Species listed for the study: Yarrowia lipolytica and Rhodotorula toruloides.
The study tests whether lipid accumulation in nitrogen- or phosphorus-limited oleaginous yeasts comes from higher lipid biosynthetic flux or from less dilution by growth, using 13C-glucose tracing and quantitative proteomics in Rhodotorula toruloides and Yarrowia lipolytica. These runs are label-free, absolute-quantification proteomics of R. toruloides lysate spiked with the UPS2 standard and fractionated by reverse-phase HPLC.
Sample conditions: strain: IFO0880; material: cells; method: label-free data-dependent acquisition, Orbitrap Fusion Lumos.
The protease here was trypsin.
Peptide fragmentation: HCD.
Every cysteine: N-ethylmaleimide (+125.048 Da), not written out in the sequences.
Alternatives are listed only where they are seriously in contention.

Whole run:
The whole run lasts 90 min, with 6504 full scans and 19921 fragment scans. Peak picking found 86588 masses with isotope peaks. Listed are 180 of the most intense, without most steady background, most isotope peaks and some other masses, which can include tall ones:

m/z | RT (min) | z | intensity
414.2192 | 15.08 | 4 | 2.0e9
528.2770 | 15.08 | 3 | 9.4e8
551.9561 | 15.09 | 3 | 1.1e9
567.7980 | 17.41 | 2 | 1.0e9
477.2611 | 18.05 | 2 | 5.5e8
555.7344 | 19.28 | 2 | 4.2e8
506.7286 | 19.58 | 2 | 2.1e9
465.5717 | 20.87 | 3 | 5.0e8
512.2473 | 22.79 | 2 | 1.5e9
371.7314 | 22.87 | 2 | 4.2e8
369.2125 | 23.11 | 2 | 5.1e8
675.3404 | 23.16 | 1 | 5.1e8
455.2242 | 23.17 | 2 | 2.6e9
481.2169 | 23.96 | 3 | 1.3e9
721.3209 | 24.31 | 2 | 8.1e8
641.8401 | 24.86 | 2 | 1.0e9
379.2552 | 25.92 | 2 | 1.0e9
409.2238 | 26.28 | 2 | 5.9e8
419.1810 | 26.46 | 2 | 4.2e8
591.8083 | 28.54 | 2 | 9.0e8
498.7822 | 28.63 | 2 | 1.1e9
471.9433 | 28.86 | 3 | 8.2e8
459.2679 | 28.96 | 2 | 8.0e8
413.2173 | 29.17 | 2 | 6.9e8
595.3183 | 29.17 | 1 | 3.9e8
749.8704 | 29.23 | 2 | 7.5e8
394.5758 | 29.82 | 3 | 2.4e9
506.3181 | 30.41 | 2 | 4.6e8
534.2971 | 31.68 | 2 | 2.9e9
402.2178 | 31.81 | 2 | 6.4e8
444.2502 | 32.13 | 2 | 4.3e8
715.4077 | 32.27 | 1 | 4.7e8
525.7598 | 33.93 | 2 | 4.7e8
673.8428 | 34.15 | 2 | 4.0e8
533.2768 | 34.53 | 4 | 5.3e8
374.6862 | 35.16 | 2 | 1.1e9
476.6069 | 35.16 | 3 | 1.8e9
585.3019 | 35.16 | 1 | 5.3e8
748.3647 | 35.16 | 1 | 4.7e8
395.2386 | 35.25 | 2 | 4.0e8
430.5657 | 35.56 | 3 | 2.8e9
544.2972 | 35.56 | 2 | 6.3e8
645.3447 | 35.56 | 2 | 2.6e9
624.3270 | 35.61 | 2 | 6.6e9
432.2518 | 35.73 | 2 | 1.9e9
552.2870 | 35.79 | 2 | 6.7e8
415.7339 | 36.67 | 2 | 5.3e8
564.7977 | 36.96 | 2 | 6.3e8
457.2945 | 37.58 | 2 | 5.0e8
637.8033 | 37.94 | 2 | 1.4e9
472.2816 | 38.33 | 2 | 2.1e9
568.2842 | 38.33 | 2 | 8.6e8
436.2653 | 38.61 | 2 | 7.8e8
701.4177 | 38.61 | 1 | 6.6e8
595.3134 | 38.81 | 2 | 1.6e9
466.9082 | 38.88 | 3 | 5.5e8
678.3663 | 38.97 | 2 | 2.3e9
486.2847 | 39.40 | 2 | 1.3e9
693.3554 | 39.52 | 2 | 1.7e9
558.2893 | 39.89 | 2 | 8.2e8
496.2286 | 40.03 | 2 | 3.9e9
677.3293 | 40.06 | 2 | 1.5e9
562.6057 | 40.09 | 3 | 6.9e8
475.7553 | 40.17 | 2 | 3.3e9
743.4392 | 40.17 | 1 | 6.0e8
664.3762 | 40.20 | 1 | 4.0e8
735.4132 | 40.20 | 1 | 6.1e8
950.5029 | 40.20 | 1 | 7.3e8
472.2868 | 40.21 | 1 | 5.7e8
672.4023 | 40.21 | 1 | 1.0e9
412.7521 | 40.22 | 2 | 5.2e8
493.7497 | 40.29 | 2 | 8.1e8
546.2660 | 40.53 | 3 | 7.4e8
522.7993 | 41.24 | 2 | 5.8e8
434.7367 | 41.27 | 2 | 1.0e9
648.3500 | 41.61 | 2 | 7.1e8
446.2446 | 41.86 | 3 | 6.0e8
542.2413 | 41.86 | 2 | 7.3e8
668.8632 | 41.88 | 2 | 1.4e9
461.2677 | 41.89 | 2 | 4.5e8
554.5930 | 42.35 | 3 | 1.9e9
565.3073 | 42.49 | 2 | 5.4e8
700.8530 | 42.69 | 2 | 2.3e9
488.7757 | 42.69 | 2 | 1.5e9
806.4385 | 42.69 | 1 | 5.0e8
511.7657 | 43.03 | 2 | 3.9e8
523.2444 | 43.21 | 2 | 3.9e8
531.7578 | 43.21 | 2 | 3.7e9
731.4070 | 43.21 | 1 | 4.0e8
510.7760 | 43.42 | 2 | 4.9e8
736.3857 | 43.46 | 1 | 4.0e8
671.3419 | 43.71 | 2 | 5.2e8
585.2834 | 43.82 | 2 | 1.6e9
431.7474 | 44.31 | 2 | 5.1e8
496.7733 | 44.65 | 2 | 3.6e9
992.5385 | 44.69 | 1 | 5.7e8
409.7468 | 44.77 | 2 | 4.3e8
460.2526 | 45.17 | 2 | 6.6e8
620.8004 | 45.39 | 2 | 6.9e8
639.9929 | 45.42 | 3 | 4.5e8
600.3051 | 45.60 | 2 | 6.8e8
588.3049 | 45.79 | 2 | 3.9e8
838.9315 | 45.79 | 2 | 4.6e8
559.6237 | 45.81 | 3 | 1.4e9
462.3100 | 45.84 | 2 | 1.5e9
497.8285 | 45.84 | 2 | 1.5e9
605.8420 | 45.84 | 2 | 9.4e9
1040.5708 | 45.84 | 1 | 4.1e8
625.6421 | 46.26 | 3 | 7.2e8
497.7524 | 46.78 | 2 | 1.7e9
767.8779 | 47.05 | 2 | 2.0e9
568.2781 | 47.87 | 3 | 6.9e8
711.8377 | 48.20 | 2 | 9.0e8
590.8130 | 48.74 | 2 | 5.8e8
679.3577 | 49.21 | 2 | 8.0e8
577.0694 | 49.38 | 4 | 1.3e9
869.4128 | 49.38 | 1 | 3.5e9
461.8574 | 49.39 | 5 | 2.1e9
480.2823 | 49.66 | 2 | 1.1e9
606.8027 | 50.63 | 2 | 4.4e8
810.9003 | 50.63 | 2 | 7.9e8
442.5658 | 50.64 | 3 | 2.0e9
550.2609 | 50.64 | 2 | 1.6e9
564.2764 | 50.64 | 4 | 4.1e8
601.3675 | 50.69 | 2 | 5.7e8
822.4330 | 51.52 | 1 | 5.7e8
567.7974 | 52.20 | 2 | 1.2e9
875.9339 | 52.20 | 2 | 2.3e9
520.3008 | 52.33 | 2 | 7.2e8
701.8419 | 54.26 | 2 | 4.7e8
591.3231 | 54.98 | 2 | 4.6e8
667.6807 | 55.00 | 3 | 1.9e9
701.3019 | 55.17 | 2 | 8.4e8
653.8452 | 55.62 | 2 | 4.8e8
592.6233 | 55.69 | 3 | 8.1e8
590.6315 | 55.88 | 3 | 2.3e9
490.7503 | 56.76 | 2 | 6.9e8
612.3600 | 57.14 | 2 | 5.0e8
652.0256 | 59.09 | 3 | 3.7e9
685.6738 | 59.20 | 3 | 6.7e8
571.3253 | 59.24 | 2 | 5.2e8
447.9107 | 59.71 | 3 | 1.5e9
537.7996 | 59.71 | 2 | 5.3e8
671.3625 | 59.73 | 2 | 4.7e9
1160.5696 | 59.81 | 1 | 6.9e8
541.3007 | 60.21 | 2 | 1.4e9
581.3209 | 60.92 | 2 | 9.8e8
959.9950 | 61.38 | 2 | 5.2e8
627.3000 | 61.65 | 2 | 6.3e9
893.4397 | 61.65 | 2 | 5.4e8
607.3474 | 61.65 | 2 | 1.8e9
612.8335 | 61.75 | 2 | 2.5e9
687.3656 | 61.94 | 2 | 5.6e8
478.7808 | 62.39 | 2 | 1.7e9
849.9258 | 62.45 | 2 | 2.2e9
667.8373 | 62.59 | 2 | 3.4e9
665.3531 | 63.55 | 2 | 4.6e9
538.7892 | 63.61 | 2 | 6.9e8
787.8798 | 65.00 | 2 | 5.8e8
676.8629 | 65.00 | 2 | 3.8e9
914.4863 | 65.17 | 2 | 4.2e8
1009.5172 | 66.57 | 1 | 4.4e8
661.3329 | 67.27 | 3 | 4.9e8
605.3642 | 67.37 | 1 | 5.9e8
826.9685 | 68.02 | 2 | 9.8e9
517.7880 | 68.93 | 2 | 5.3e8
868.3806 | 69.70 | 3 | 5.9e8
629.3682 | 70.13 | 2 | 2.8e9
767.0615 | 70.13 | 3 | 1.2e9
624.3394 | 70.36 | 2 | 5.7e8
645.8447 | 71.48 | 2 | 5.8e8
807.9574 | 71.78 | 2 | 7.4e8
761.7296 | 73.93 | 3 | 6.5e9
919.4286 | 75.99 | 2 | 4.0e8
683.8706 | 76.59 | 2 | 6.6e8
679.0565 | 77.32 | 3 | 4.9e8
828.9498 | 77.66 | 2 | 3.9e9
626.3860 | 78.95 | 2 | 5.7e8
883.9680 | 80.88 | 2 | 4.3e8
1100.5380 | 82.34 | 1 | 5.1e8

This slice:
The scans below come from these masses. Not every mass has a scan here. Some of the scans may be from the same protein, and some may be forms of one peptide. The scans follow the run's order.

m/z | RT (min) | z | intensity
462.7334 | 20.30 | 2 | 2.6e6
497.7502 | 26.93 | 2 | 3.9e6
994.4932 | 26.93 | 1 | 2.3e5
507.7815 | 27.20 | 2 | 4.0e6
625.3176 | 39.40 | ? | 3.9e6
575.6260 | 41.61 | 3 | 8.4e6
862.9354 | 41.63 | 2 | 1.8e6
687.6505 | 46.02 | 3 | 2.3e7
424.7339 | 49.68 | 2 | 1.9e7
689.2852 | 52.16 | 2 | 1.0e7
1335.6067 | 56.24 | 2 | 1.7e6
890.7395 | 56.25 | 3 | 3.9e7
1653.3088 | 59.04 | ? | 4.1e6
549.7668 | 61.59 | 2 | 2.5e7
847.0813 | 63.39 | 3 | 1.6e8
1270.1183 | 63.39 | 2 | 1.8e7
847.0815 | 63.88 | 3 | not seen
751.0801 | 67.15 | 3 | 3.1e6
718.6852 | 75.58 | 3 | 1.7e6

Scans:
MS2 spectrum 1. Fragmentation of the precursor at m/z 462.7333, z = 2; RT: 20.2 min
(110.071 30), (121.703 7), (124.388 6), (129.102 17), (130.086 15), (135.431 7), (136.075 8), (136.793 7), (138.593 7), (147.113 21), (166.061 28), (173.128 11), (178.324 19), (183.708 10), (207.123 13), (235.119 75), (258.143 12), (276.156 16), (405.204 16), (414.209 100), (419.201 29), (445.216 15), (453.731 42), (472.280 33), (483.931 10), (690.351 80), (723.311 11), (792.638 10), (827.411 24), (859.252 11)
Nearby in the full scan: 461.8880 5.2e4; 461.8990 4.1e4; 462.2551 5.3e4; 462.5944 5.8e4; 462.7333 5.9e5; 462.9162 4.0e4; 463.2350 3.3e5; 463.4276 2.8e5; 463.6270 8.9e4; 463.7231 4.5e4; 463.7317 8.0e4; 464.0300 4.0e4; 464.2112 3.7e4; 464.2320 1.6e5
Peak assignments: nothing assigned
Shortlist: none found

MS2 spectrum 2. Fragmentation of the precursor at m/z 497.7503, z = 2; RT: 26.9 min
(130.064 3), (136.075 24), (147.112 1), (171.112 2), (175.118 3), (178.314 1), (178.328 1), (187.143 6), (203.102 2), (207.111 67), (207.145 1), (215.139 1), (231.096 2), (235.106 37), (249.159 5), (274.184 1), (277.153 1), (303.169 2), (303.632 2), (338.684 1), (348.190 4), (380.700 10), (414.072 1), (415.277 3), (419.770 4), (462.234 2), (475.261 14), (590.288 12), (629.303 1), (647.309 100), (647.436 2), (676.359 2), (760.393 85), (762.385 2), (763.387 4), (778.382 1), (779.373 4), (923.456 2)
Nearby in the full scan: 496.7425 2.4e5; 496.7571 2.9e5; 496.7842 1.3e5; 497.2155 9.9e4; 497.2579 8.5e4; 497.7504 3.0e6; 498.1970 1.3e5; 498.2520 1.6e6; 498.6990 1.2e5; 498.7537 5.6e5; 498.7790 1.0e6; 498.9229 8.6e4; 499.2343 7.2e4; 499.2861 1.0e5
Peak assignments: {"175.118": "y1", "274.184": "y2", "475.261": "y4", "590.288": "y5", "647.309": "y6", "760.393": "y7", "380.700": "y7^2", "923.456": "y8", "462.234": "y8^2", "235.106": "b2", "348.190": "b3", "629.303": "y6-H2O", "207.111": "a2", "171.112": "IG internal", "249.159": "YI-CO internal", "277.153": "YI internal", "136.075": "immonium Y"}
Shortlist:
#1 AYIGDSNVR (confident)
From: Amine oxidase (RHTO0S_23e00364g, A0A061BPY4)

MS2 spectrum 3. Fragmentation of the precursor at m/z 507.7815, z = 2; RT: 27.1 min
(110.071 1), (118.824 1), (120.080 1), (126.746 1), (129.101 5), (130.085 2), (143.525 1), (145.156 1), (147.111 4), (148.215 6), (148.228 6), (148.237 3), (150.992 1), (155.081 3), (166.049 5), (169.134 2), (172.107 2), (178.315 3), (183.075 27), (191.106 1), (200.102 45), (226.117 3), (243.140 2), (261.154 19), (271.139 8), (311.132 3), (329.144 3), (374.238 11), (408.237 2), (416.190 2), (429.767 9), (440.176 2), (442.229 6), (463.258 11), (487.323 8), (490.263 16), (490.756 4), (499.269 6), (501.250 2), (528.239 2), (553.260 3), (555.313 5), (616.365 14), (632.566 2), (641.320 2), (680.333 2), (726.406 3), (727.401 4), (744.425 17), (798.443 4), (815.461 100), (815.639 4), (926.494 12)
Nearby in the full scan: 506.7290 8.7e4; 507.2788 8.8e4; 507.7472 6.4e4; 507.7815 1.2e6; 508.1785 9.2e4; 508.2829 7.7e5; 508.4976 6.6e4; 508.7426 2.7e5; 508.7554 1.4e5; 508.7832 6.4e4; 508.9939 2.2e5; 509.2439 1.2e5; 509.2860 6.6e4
Peak assignments: {"147.111": "y1", "261.154": "y2", "374.238": "y3", "487.323": "y4", "616.365": "y5", "744.425": "y6", "815.461": "y7", "408.237": "y7^2", "200.102": "b2", "271.139": "b3", "528.239": "b5", "641.320": "b6", "129.101": "y1-H2O", "130.085": "y1-NH3", "726.406": "y6-H2O", "727.401": "y6-NH3", "798.443": "y7-NH3", "926.494": "y8-NH3", "463.258": "y8-H2O^2", "183.075": "b2-NH3", "172.107": "a2", "243.140": "a3", "499.269": "prec-NH3^2", "311.132": "AQE-H2O internal", "329.144": "AQE internal", "442.229": "AQEL internal"}
Shortlist:
#1 AQAQELINK (confident)
From: Mitochondrial import inner membrane translocase subunit TIM13 (FGENESH: predicted gene_13.277, A0A0K3CTN8)

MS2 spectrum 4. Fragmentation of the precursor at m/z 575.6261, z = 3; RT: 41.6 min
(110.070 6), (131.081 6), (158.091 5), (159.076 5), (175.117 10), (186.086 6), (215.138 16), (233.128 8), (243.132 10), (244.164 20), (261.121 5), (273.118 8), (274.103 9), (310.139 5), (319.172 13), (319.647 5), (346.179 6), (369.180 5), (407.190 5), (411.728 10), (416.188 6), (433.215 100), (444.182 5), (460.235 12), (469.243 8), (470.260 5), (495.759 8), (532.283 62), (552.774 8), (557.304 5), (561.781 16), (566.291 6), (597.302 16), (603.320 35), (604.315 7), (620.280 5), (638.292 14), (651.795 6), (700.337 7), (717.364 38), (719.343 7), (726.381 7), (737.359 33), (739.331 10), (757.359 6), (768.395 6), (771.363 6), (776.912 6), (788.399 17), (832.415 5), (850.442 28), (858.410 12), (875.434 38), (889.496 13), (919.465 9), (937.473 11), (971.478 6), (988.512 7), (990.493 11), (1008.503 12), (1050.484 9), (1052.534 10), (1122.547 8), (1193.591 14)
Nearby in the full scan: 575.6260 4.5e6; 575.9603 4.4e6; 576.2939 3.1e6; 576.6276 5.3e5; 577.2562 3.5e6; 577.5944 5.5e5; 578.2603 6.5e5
Peak assignments: {"175.117": "y1", "319.172": "y3", "433.215": "y4", "532.283": "y5", "603.320": "y6", "717.364": "y7", "788.399": "y8", "875.434": "y9", "988.512": "y10", "726.381": "y14^2", "776.912": "y15^2", "274.103": "b3", "638.292": "b6", "319.647": "b6^2", "737.359": "b7", "369.180": "b7^2", "850.442": "b8", "937.473": "b9", "469.243": "b9^2", "1008.503": "b10", "1122.547": "b11", "561.781": "b11^2", "1193.591": "b12", "597.302": "b12^2", "158.091": "y1-NH3", "416.188": "y4-NH3", "700.337": "y7-NH3", "858.410": "y9-NH3", "604.315": "y12-NH3^2", "768.395": "y15-NH3^2", "620.280": "b6-H2O", "719.343": "b7-H2O", "919.465": "b9-H2O", "460.235": "b9-H2O^2", "990.493": "b10-H2O", "495.759": "b10-H2O^2", "552.774": "b11-H2O^2", "131.081": "GT-CO internal", "159.076": "GT internal", "186.086": "AN internal", "273.118": "SAN internal", "110.070": "immonium H"}
Shortlist:
#1 N(deam)GTVQHVISANAVNGSR (confident)
From: non-specific serine/threonine protein kinase (Rt10032_c20g6279, A0A511KPG6)

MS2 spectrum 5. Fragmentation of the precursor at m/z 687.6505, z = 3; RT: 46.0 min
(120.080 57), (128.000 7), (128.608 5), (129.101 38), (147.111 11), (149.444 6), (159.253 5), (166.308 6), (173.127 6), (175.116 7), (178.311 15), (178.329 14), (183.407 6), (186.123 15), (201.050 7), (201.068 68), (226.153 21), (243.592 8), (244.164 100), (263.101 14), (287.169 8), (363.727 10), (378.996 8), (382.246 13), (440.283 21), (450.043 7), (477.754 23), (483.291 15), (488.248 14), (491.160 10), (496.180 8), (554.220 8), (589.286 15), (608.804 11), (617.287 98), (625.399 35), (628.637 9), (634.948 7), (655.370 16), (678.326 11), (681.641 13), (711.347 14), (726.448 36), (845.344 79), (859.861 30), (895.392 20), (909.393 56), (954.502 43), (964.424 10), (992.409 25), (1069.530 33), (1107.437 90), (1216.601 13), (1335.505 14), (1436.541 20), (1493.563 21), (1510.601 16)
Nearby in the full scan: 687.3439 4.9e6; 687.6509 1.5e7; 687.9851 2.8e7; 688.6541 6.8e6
Peak assignments: {"147.111": "y1", "244.164": "y2", "440.283": "y4", "625.399": "y6", "726.448": "y7", "363.727": "y7^2", "954.502": "y8", "477.754": "y8^2", "1069.530": "y9", "1216.601": "y10", "608.804": "y10^2", "488.248": "b4", "617.287": "b5", "845.344": "b6", "992.409": "b7", "1107.437": "b8", "554.220": "b8^2", "1335.505": "b9", "1436.541": "b10", "1493.563": "b11", "859.861": "b13^2", "909.393": "b14^2", "129.101": "y1-H2O", "226.153": "y2-H2O", "681.641": "prec-H2O^3", "186.123": "GK internal", "263.101": "FD internal", "287.169": "TGK internal", "382.246": "GKPV internal", "491.160": "CFD internal", "120.080": "immonium F"}
Shortlist:
#1 RETTECFDCTGKPVPK (confident)
From: Ubiquitin-activating enzyme E1-like (RHTO0S_01e04192g, A0A061ADL7)

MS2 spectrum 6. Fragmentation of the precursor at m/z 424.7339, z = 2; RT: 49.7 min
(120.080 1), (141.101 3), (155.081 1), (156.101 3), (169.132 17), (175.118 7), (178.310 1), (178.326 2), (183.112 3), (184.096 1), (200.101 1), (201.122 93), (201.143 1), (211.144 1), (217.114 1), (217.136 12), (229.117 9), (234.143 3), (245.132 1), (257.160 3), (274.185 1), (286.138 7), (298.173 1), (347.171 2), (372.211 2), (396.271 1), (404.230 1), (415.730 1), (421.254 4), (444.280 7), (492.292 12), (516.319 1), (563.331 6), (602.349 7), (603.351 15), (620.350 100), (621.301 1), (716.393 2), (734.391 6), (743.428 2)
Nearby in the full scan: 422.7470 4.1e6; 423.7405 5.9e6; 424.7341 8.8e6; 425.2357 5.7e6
Peak assignments: {"175.118": "y1", "274.185": "y2", "421.254": "y3", "492.292": "y4", "563.331": "y5", "620.350": "y6", "229.117": "b2", "286.138": "b3", "257.160": "y2-NH3", "404.230": "y3-NH3", "201.122": "a2", "415.730": "prec-H2O^2", "200.101": "GAA internal", "347.171": "GAAF internal", "120.080": "immonium F"}
Shortlist:
#1 DIGAAFVR (confident)
From: FYVE zinc finger-domain containing protein (AAT19DRAFT_14687, A0A2T0A8J8)

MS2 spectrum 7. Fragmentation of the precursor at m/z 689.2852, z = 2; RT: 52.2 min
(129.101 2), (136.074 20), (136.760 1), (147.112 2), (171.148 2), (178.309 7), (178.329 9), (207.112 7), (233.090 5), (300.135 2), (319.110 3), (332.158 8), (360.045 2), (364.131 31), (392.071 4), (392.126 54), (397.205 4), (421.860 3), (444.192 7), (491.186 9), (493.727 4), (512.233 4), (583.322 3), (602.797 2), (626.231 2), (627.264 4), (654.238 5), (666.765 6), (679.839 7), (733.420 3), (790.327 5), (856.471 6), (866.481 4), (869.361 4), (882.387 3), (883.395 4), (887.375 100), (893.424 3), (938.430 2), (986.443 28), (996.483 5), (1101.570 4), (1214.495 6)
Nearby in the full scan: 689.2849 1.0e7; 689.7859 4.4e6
Peak assignments: {"147.112": "y1", "397.205": "y3", "512.233": "y4", "627.264": "y5", "790.327": "y6", "887.375": "y7", "444.192": "y7^2", "986.443": "y8", "493.727": "y8^2", "1214.495": "y9", "392.126": "b2", "129.101": "y1-H2O", "869.361": "y7-H2O", "364.131": "a2", "654.238": "PYDDY internal", "136.074": "immonium Y"}
Shortlist:
#1 YCVPYDDYSK (confident)
From: Salivary gland secretion 1 (FGENESH: predicted gene_10.133, A0A0K3CLX0)

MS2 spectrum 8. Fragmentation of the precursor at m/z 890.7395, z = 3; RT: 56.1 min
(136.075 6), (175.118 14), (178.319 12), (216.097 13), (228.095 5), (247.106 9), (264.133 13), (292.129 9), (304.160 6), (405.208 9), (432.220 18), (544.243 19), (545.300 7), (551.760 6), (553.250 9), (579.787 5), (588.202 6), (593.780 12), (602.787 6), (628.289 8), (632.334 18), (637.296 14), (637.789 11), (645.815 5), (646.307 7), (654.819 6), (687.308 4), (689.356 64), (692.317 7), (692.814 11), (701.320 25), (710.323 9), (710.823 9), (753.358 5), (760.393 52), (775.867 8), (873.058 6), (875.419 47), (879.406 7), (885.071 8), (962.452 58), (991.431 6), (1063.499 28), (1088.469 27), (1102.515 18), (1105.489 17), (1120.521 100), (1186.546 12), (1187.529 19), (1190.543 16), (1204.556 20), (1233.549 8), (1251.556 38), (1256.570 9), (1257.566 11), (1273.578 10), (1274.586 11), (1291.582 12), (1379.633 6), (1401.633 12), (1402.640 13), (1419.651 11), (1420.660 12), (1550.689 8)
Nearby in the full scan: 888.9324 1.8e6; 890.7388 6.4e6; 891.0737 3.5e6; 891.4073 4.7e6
Peak assignments: {"175.118": "y1", "304.160": "y2", "432.220": "y3", "545.300": "y4", "632.334": "y5", "689.356": "y6", "760.393": "y7", "875.419": "y8", "962.452": "y9", "1063.499": "y10", "1120.521": "y11", "1251.556": "y12", "1379.633": "y13", "292.129": "b2", "405.208": "b3", "1105.489": "b9", "553.250": "b9^2", "1204.556": "b10", "602.787": "b10^2", "1291.582": "b11", "646.307": "b11^2", "1419.651": "b12", "710.323": "b12^2", "1550.689": "b13", "991.431": "b18^2", "1102.515": "y11-H2O", "551.760": "y11-H2O^2", "1233.549": "y12-H2O", "753.358": "b6-NH3", "1088.469": "b9-NH3", "544.243": "b9-H2O^2", "1186.546": "b10-H2O", "1187.529": "b10-NH3", "593.780": "b10-H2O^2", "1273.578": "b11-H2O", "637.296": "b11-H2O^2", "637.789": "b11-NH3^2", "1401.633": "b12-H2O", "1402.640": "b12-NH3", "701.320": "b12-H2O^2", "264.133": "a2", "885.071": "prec-NH3^3", "216.097": "SQ internal", "136.075": "immonium Y", "710.823": "b12^2 M+1", "1274.586": "b11-H2O M+1", "1420.660": "b12 M+1"}
Shortlist:
#1 QYLIDHGYDVSQMGTSDAGSIQER (confident)
From: FGENESH: predicted gene_10.144 protein (FGENESH: predicted gene_10.144, A0A0K3CQI0)

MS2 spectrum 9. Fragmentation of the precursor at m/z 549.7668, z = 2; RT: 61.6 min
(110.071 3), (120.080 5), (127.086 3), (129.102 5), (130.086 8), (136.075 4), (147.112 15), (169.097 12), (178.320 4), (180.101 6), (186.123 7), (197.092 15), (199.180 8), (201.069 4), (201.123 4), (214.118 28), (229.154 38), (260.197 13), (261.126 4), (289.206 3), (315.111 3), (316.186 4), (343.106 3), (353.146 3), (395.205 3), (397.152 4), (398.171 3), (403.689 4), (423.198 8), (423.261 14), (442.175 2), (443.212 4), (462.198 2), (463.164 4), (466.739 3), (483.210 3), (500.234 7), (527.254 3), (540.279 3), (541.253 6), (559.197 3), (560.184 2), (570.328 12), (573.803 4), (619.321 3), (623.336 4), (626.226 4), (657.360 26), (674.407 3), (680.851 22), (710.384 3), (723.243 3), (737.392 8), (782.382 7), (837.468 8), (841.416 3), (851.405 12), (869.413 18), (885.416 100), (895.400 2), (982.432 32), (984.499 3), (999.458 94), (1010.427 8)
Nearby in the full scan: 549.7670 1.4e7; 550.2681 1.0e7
Peak assignments: {"147.112": "y1", "260.197": "y2", "423.261": "y3", "570.328": "y4", "657.360": "y5", "885.416": "y6", "443.212": "y6^2", "999.458": "y7", "500.234": "y7^2", "214.118": "b2", "442.175": "b3", "129.102": "y1-H2O", "130.086": "y1-NH3", "982.432": "y7-NH3", "197.092": "b2-NH3", "186.123": "a2", "541.253": "prec-NH3^2", "315.111": "NC-CO internal", "343.106": "NC internal", "398.171": "SFY internal", "463.164": "CSF internal", "626.226": "CSFY internal", "120.080": "immonium F", "136.075": "immonium Y"}
Shortlist:
#1 VNCSFYLK (confident)
From: RHTO0S06e01090g1_1 (FGENESH: predicted gene_2.44, A0A061B140)

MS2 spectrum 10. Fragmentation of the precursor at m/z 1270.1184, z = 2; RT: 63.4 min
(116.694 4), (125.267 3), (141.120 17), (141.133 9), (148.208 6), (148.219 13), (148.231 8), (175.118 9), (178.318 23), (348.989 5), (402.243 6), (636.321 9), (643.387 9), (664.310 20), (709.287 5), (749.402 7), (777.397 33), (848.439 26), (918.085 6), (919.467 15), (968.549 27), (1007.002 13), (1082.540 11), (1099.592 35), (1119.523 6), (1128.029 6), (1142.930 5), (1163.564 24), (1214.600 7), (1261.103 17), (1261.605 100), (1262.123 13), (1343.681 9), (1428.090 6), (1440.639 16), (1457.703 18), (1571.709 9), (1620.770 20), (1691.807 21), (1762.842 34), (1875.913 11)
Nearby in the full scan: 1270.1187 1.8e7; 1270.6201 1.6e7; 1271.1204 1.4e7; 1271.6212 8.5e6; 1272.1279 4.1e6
Peak assignments: {"175.118": "y1", "402.243": "y3", "643.387": "y5", "968.549": "y8", "1099.592": "y9", "1214.600": "y10", "1343.681": "y11", "1457.703": "y12", "1620.770": "y13", "1691.807": "y14", "1762.842": "y15", "1875.913": "y16", "1007.002": "y17^2", "1128.029": "y19^2", "1163.564": "y20^2", "664.310": "b6", "777.397": "b7", "848.439": "b8", "919.467": "b9", "1082.540": "b10", "1440.639": "b13", "1571.709": "b14", "1119.523": "y19-NH3^2", "636.321": "a6", "749.402": "a7", "1261.103": "prec-H2O^2", "1261.605": "prec-NH3^2"}
Shortlist:
#1 NVAQNHLAAYNEDMPVEQLVQR (confident)
From: RHTO0S24e00738g1_1 (RHTO0S_24e00738g, A0A061BGW1)

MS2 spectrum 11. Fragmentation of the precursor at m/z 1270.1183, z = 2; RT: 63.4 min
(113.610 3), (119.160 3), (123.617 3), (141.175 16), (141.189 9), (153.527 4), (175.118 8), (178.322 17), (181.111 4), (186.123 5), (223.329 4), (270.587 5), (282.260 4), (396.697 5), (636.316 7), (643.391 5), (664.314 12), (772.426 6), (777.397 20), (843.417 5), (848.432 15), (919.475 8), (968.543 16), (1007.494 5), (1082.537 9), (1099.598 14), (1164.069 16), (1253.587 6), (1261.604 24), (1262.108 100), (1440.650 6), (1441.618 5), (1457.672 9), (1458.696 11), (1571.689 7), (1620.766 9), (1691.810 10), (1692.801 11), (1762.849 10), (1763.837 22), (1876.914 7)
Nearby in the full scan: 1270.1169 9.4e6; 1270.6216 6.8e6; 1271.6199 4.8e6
The same precursor as scan 10 and at about the same time. Shared peaks include that scan's b14, y1, y5, y8, y9, y13, y14 and y15.
Peak assignments: {"175.118": "y1", "643.391": "y5", "772.426": "y6", "968.543": "y8", "1099.598": "y9", "1620.766": "y13", "1691.810": "y14", "1762.849": "y15", "664.314": "b6", "777.397": "b7", "848.432": "b8", "919.475": "b9", "1082.537": "b10", "1440.650": "b13", "1571.689": "b14", "186.123": "a2", "636.316": "a6", "1261.604": "prec-NH3^2", "1692.801": "y14 M+1"}
Shortlist:
#1 NVAQNHLAAYNEDMPVEQLVQR (probable)
From: RHTO0S24e00738g1_1 (RHTO0S_24e00738g, A0A061BGW1)

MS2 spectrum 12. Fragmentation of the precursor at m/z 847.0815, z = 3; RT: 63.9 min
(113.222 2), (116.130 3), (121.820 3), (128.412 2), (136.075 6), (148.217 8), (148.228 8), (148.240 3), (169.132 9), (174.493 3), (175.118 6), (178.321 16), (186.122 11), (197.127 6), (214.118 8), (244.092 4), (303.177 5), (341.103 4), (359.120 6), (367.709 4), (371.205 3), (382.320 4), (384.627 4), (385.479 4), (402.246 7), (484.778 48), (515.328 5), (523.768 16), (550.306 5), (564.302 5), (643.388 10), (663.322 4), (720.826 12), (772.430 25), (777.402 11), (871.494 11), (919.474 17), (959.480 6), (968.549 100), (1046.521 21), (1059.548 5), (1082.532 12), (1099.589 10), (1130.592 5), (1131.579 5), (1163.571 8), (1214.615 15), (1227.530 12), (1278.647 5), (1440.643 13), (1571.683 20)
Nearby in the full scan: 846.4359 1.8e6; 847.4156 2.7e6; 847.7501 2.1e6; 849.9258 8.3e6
The same neutral mass as scan 10, in a different charge state and at about the same time. Recurring here: that scan's b14, y1, y3, y5, y8, y9, y10 and y20^2.
Peak assignments: {"175.118": "y1", "303.177": "y2", "402.246": "y3", "515.328": "y4", "643.388": "y5", "772.430": "y6", "871.494": "y7", "968.549": "y8", "484.778": "y8^2", "1099.589": "y9", "550.306": "y9^2", "1214.615": "y10", "1163.571": "y20^2", "214.118": "b2", "777.402": "b7", "919.474": "b9", "1082.532": "b10", "663.322": "b12^2", "1440.643": "b13", "720.826": "b13^2", "1571.683": "b14", "186.122": "a2", "169.132": "PV-CO internal", "197.127": "PV internal", "244.092": "NE internal", "359.120": "NED internal", "136.075": "immonium Y"}
Shortlist:
#1 NVAQNHLAAYNEDMPVEQLVQR (confident)
From: RHTO0S24e00738g1_1 (RHTO0S_24e00738g, A0A061BGW1)

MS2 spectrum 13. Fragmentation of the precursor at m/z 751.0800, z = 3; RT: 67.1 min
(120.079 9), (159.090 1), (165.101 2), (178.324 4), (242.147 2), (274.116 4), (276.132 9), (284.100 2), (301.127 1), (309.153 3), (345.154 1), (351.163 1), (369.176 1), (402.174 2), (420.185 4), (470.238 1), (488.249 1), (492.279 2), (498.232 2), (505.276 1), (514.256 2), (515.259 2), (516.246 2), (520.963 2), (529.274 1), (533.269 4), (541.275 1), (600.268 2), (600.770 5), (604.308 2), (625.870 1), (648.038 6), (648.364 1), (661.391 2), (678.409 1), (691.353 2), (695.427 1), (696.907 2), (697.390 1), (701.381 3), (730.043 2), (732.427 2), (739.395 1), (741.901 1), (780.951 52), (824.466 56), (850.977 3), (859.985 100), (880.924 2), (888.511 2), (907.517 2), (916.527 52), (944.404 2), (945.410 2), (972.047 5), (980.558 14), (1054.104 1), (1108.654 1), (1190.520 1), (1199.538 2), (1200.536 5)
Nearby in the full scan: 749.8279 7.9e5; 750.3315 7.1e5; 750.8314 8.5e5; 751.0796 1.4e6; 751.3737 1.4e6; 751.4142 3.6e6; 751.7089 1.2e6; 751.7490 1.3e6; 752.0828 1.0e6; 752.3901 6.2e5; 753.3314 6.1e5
Peak assignments: {"695.427": "y6", "1108.654": "y11", "625.870": "y13^2", "661.391": "y14^2", "696.907": "y15^2", "732.427": "y16^2", "780.951": "y17^2", "824.466": "y18^2", "859.985": "y19^2", "916.527": "y20^2", "980.558": "y21^2", "1054.104": "y22^2", "420.185": "b4", "533.269": "b5", "604.308": "b6", "678.409": "y6-NH3", "850.977": "y19-H2O^2", "907.517": "y20-H2O^2", "972.047": "y21-NH3^2", "274.116": "b3-H2O", "402.174": "b4-H2O", "515.259": "b5-H2O", "516.246": "b5-NH3", "505.276": "a5", "242.147": "QL internal", "276.132": "FQ internal", "120.079": "immonium F"}
Shortlist:
#1 GSFQLASPAAAAAGASVVPAVRPR (confident)
From: BY PROTMAP: gi|342321674|gb|EGU13606.1| Wee1 [Rhodotorula glutinis ATCC 204091] (FGENESH: predicted gene_3.619, A0A0K3CCL4)

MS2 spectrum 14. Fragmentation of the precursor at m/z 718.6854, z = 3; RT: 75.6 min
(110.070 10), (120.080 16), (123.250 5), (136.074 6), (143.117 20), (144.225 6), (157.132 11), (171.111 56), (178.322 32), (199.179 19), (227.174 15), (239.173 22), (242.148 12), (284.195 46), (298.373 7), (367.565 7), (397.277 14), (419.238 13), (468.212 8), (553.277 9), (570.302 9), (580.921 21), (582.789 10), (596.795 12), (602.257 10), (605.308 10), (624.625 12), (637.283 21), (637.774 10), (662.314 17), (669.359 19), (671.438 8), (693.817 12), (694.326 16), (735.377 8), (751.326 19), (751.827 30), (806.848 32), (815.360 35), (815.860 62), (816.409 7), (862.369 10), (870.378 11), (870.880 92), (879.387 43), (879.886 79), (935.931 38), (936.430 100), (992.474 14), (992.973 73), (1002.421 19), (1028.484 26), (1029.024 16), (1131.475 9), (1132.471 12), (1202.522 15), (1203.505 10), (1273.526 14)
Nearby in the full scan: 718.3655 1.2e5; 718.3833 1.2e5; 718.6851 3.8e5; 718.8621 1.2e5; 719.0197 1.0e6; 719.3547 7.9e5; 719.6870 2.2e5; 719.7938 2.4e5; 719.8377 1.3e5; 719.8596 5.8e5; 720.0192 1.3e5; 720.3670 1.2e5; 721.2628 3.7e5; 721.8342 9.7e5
Peak assignments: {"419.238": "y3", "1002.421": "y7", "1131.475": "y8", "1202.522": "y9", "1273.526": "y10", "637.283": "y10^2", "693.817": "y11^2", "751.326": "y12^2", "815.360": "y13^2", "879.387": "y14^2", "935.931": "y15^2", "992.474": "y16^2", "171.111": "b2", "284.195": "b3", "397.277": "b4", "806.848": "y13-NH3^2", "870.378": "y14-H2O^2", "870.880": "y14-NH3^2", "143.117": "a2", "199.179": "LL-CO internal", "227.174": "LL internal", "242.148": "LQ internal", "110.070": "immonium H", "120.080": "immonium F", "751.827": "y12^2 M+1", "815.860": "y13^2 M+1", "879.886": "y14^2 M+1", "1132.471": "y8 M+1"}
Shortlist:
#1 VALLQQDLAAEHCSMPFR (confident)
From: non-specific serine/threonine protein kinase (Rt10032_c20g6279, A0A511KPG6)

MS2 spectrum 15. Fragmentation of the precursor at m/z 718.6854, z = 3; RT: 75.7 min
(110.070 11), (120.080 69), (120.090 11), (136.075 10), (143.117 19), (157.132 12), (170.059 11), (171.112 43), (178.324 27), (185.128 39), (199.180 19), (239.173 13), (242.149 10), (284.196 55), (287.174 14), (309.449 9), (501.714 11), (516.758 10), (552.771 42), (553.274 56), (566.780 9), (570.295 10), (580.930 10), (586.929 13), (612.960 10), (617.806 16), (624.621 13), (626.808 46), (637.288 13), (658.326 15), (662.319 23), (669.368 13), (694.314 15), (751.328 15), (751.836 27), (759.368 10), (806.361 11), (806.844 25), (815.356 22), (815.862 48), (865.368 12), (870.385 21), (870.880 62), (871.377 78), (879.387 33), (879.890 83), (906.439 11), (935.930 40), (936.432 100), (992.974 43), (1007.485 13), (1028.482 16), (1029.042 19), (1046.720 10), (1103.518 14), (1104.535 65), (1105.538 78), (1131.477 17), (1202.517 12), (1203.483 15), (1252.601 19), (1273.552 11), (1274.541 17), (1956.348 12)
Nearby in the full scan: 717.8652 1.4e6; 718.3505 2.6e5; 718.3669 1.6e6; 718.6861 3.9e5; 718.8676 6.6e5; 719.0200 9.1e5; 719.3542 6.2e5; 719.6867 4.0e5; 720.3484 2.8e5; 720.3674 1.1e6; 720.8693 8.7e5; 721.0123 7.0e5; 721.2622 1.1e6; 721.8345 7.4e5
The same precursor as scan 14 and at about the same time. Recurring here: scan 14's b3, y8, y9, y10, y12^2, y13^2, y14^2 and y15^2.
Peak assignments: {"865.368": "y6", "501.714": "y7^2", "1131.477": "y8", "1202.517": "y9", "1273.552": "y10", "751.328": "y12^2", "815.356": "y13^2", "879.387": "y14^2", "935.930": "y15^2", "171.112": "b2", "284.196": "b3", "759.368": "b13^2", "806.361": "y13-H2O^2", "806.844": "y13-NH3^2", "870.385": "y14-H2O^2", "870.880": "y14-NH3^2", "143.117": "a2", "110.070": "immonium H", "120.080": "immonium F", "751.836": "y12^2 M+1", "871.377": "y14-NH3^2 M+1"}
Shortlist:
#1 VALLQQDLAAEHCSMPFR (confident)
From: non-specific serine/threonine protein kinase (Rt10032_c20g6279, A0A511KPG6)

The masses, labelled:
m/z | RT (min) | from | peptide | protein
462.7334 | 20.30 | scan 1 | unassigned | -
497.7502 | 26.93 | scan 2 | AYIGDSNVR | Amine oxidase (A0A061BPY4)
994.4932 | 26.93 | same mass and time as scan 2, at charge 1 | AYIGDSNVR | Amine oxidase (A0A061BPY4)
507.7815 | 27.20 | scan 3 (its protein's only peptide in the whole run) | AQAQELINK | Mitochondrial import inner membrane translocase subunit TIM13 (A0A0K3CTN8) (rests on one peptide)
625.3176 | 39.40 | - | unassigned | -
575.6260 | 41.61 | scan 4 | N(deam)GTVQHVISANAVNGSR | non-specific serine/threonine protein kinase (A0A511KPG6)
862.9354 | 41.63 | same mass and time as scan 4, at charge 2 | N(deam)GTVQHVISANAVNGSR | non-specific serine/threonine protein kinase (A0A511KPG6)
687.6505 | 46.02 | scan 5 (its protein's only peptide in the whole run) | RETTECFDCTGKPVPK | Ubiquitin-activating enzyme E1-like (A0A061ADL7) (rests on one peptide)
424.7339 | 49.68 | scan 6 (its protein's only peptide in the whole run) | DIGAAFVR | FYVE zinc finger-domain containing protein (A0A2T0A8J8) (rests on one peptide)
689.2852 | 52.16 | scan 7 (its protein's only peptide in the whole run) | YCVPYDDYSK | Salivary gland secretion 1 (A0A0K3CLX0) (rests on one peptide)
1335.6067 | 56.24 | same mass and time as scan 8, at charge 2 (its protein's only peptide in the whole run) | QYLIDHGYDVSQMGTSDAGSIQER | FGENESH: predicted gene_10.144 protein (A0A0K3CQI0) (rests on one peptide)
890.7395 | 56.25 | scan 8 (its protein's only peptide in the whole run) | QYLIDHGYDVSQMGTSDAGSIQER | FGENESH: predicted gene_10.144 protein (A0A0K3CQI0) (rests on one peptide)
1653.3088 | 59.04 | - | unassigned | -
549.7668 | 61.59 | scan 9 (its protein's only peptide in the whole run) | VNCSFYLK | RHTO0S06e01090g1_1 (A0A061B140) (rests on one peptide)
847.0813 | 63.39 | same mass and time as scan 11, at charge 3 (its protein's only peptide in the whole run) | NVAQNHLAAYNEDMPVEQLVQR | RHTO0S24e00738g1_1 (A0A061BGW1) (rests on one peptide)
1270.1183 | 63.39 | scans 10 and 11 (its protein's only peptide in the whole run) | NVAQNHLAAYNEDMPVEQLVQR | RHTO0S24e00738g1_1 (A0A061BGW1) (rests on one peptide)
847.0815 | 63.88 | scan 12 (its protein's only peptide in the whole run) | NVAQNHLAAYNEDMPVEQLVQR | RHTO0S24e00738g1_1 (A0A061BGW1) (rests on one peptide)
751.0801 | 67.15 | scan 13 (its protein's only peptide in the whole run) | GSFQLASPAAAAAGASVVPAVRPR | BY PROTMAP: gi|342321674|gb|EGU13606.1| Wee1 [Rhodotorula glutinis ATCC 204091] (A0A0K3CCL4) (rests on one peptide)
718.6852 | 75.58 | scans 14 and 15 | VALLQQDLAAEHCSMPFR | non-specific serine/threonine protein kinase (A0A511KPG6)

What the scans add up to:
- Scans 4, 14 and 15: 2 peptides of non-specific serine/threonine protein kinase (Rt10032_c20g6279, A0A511KPG6). These scans cover residues 465-481 and 675-692 of its 794 residues.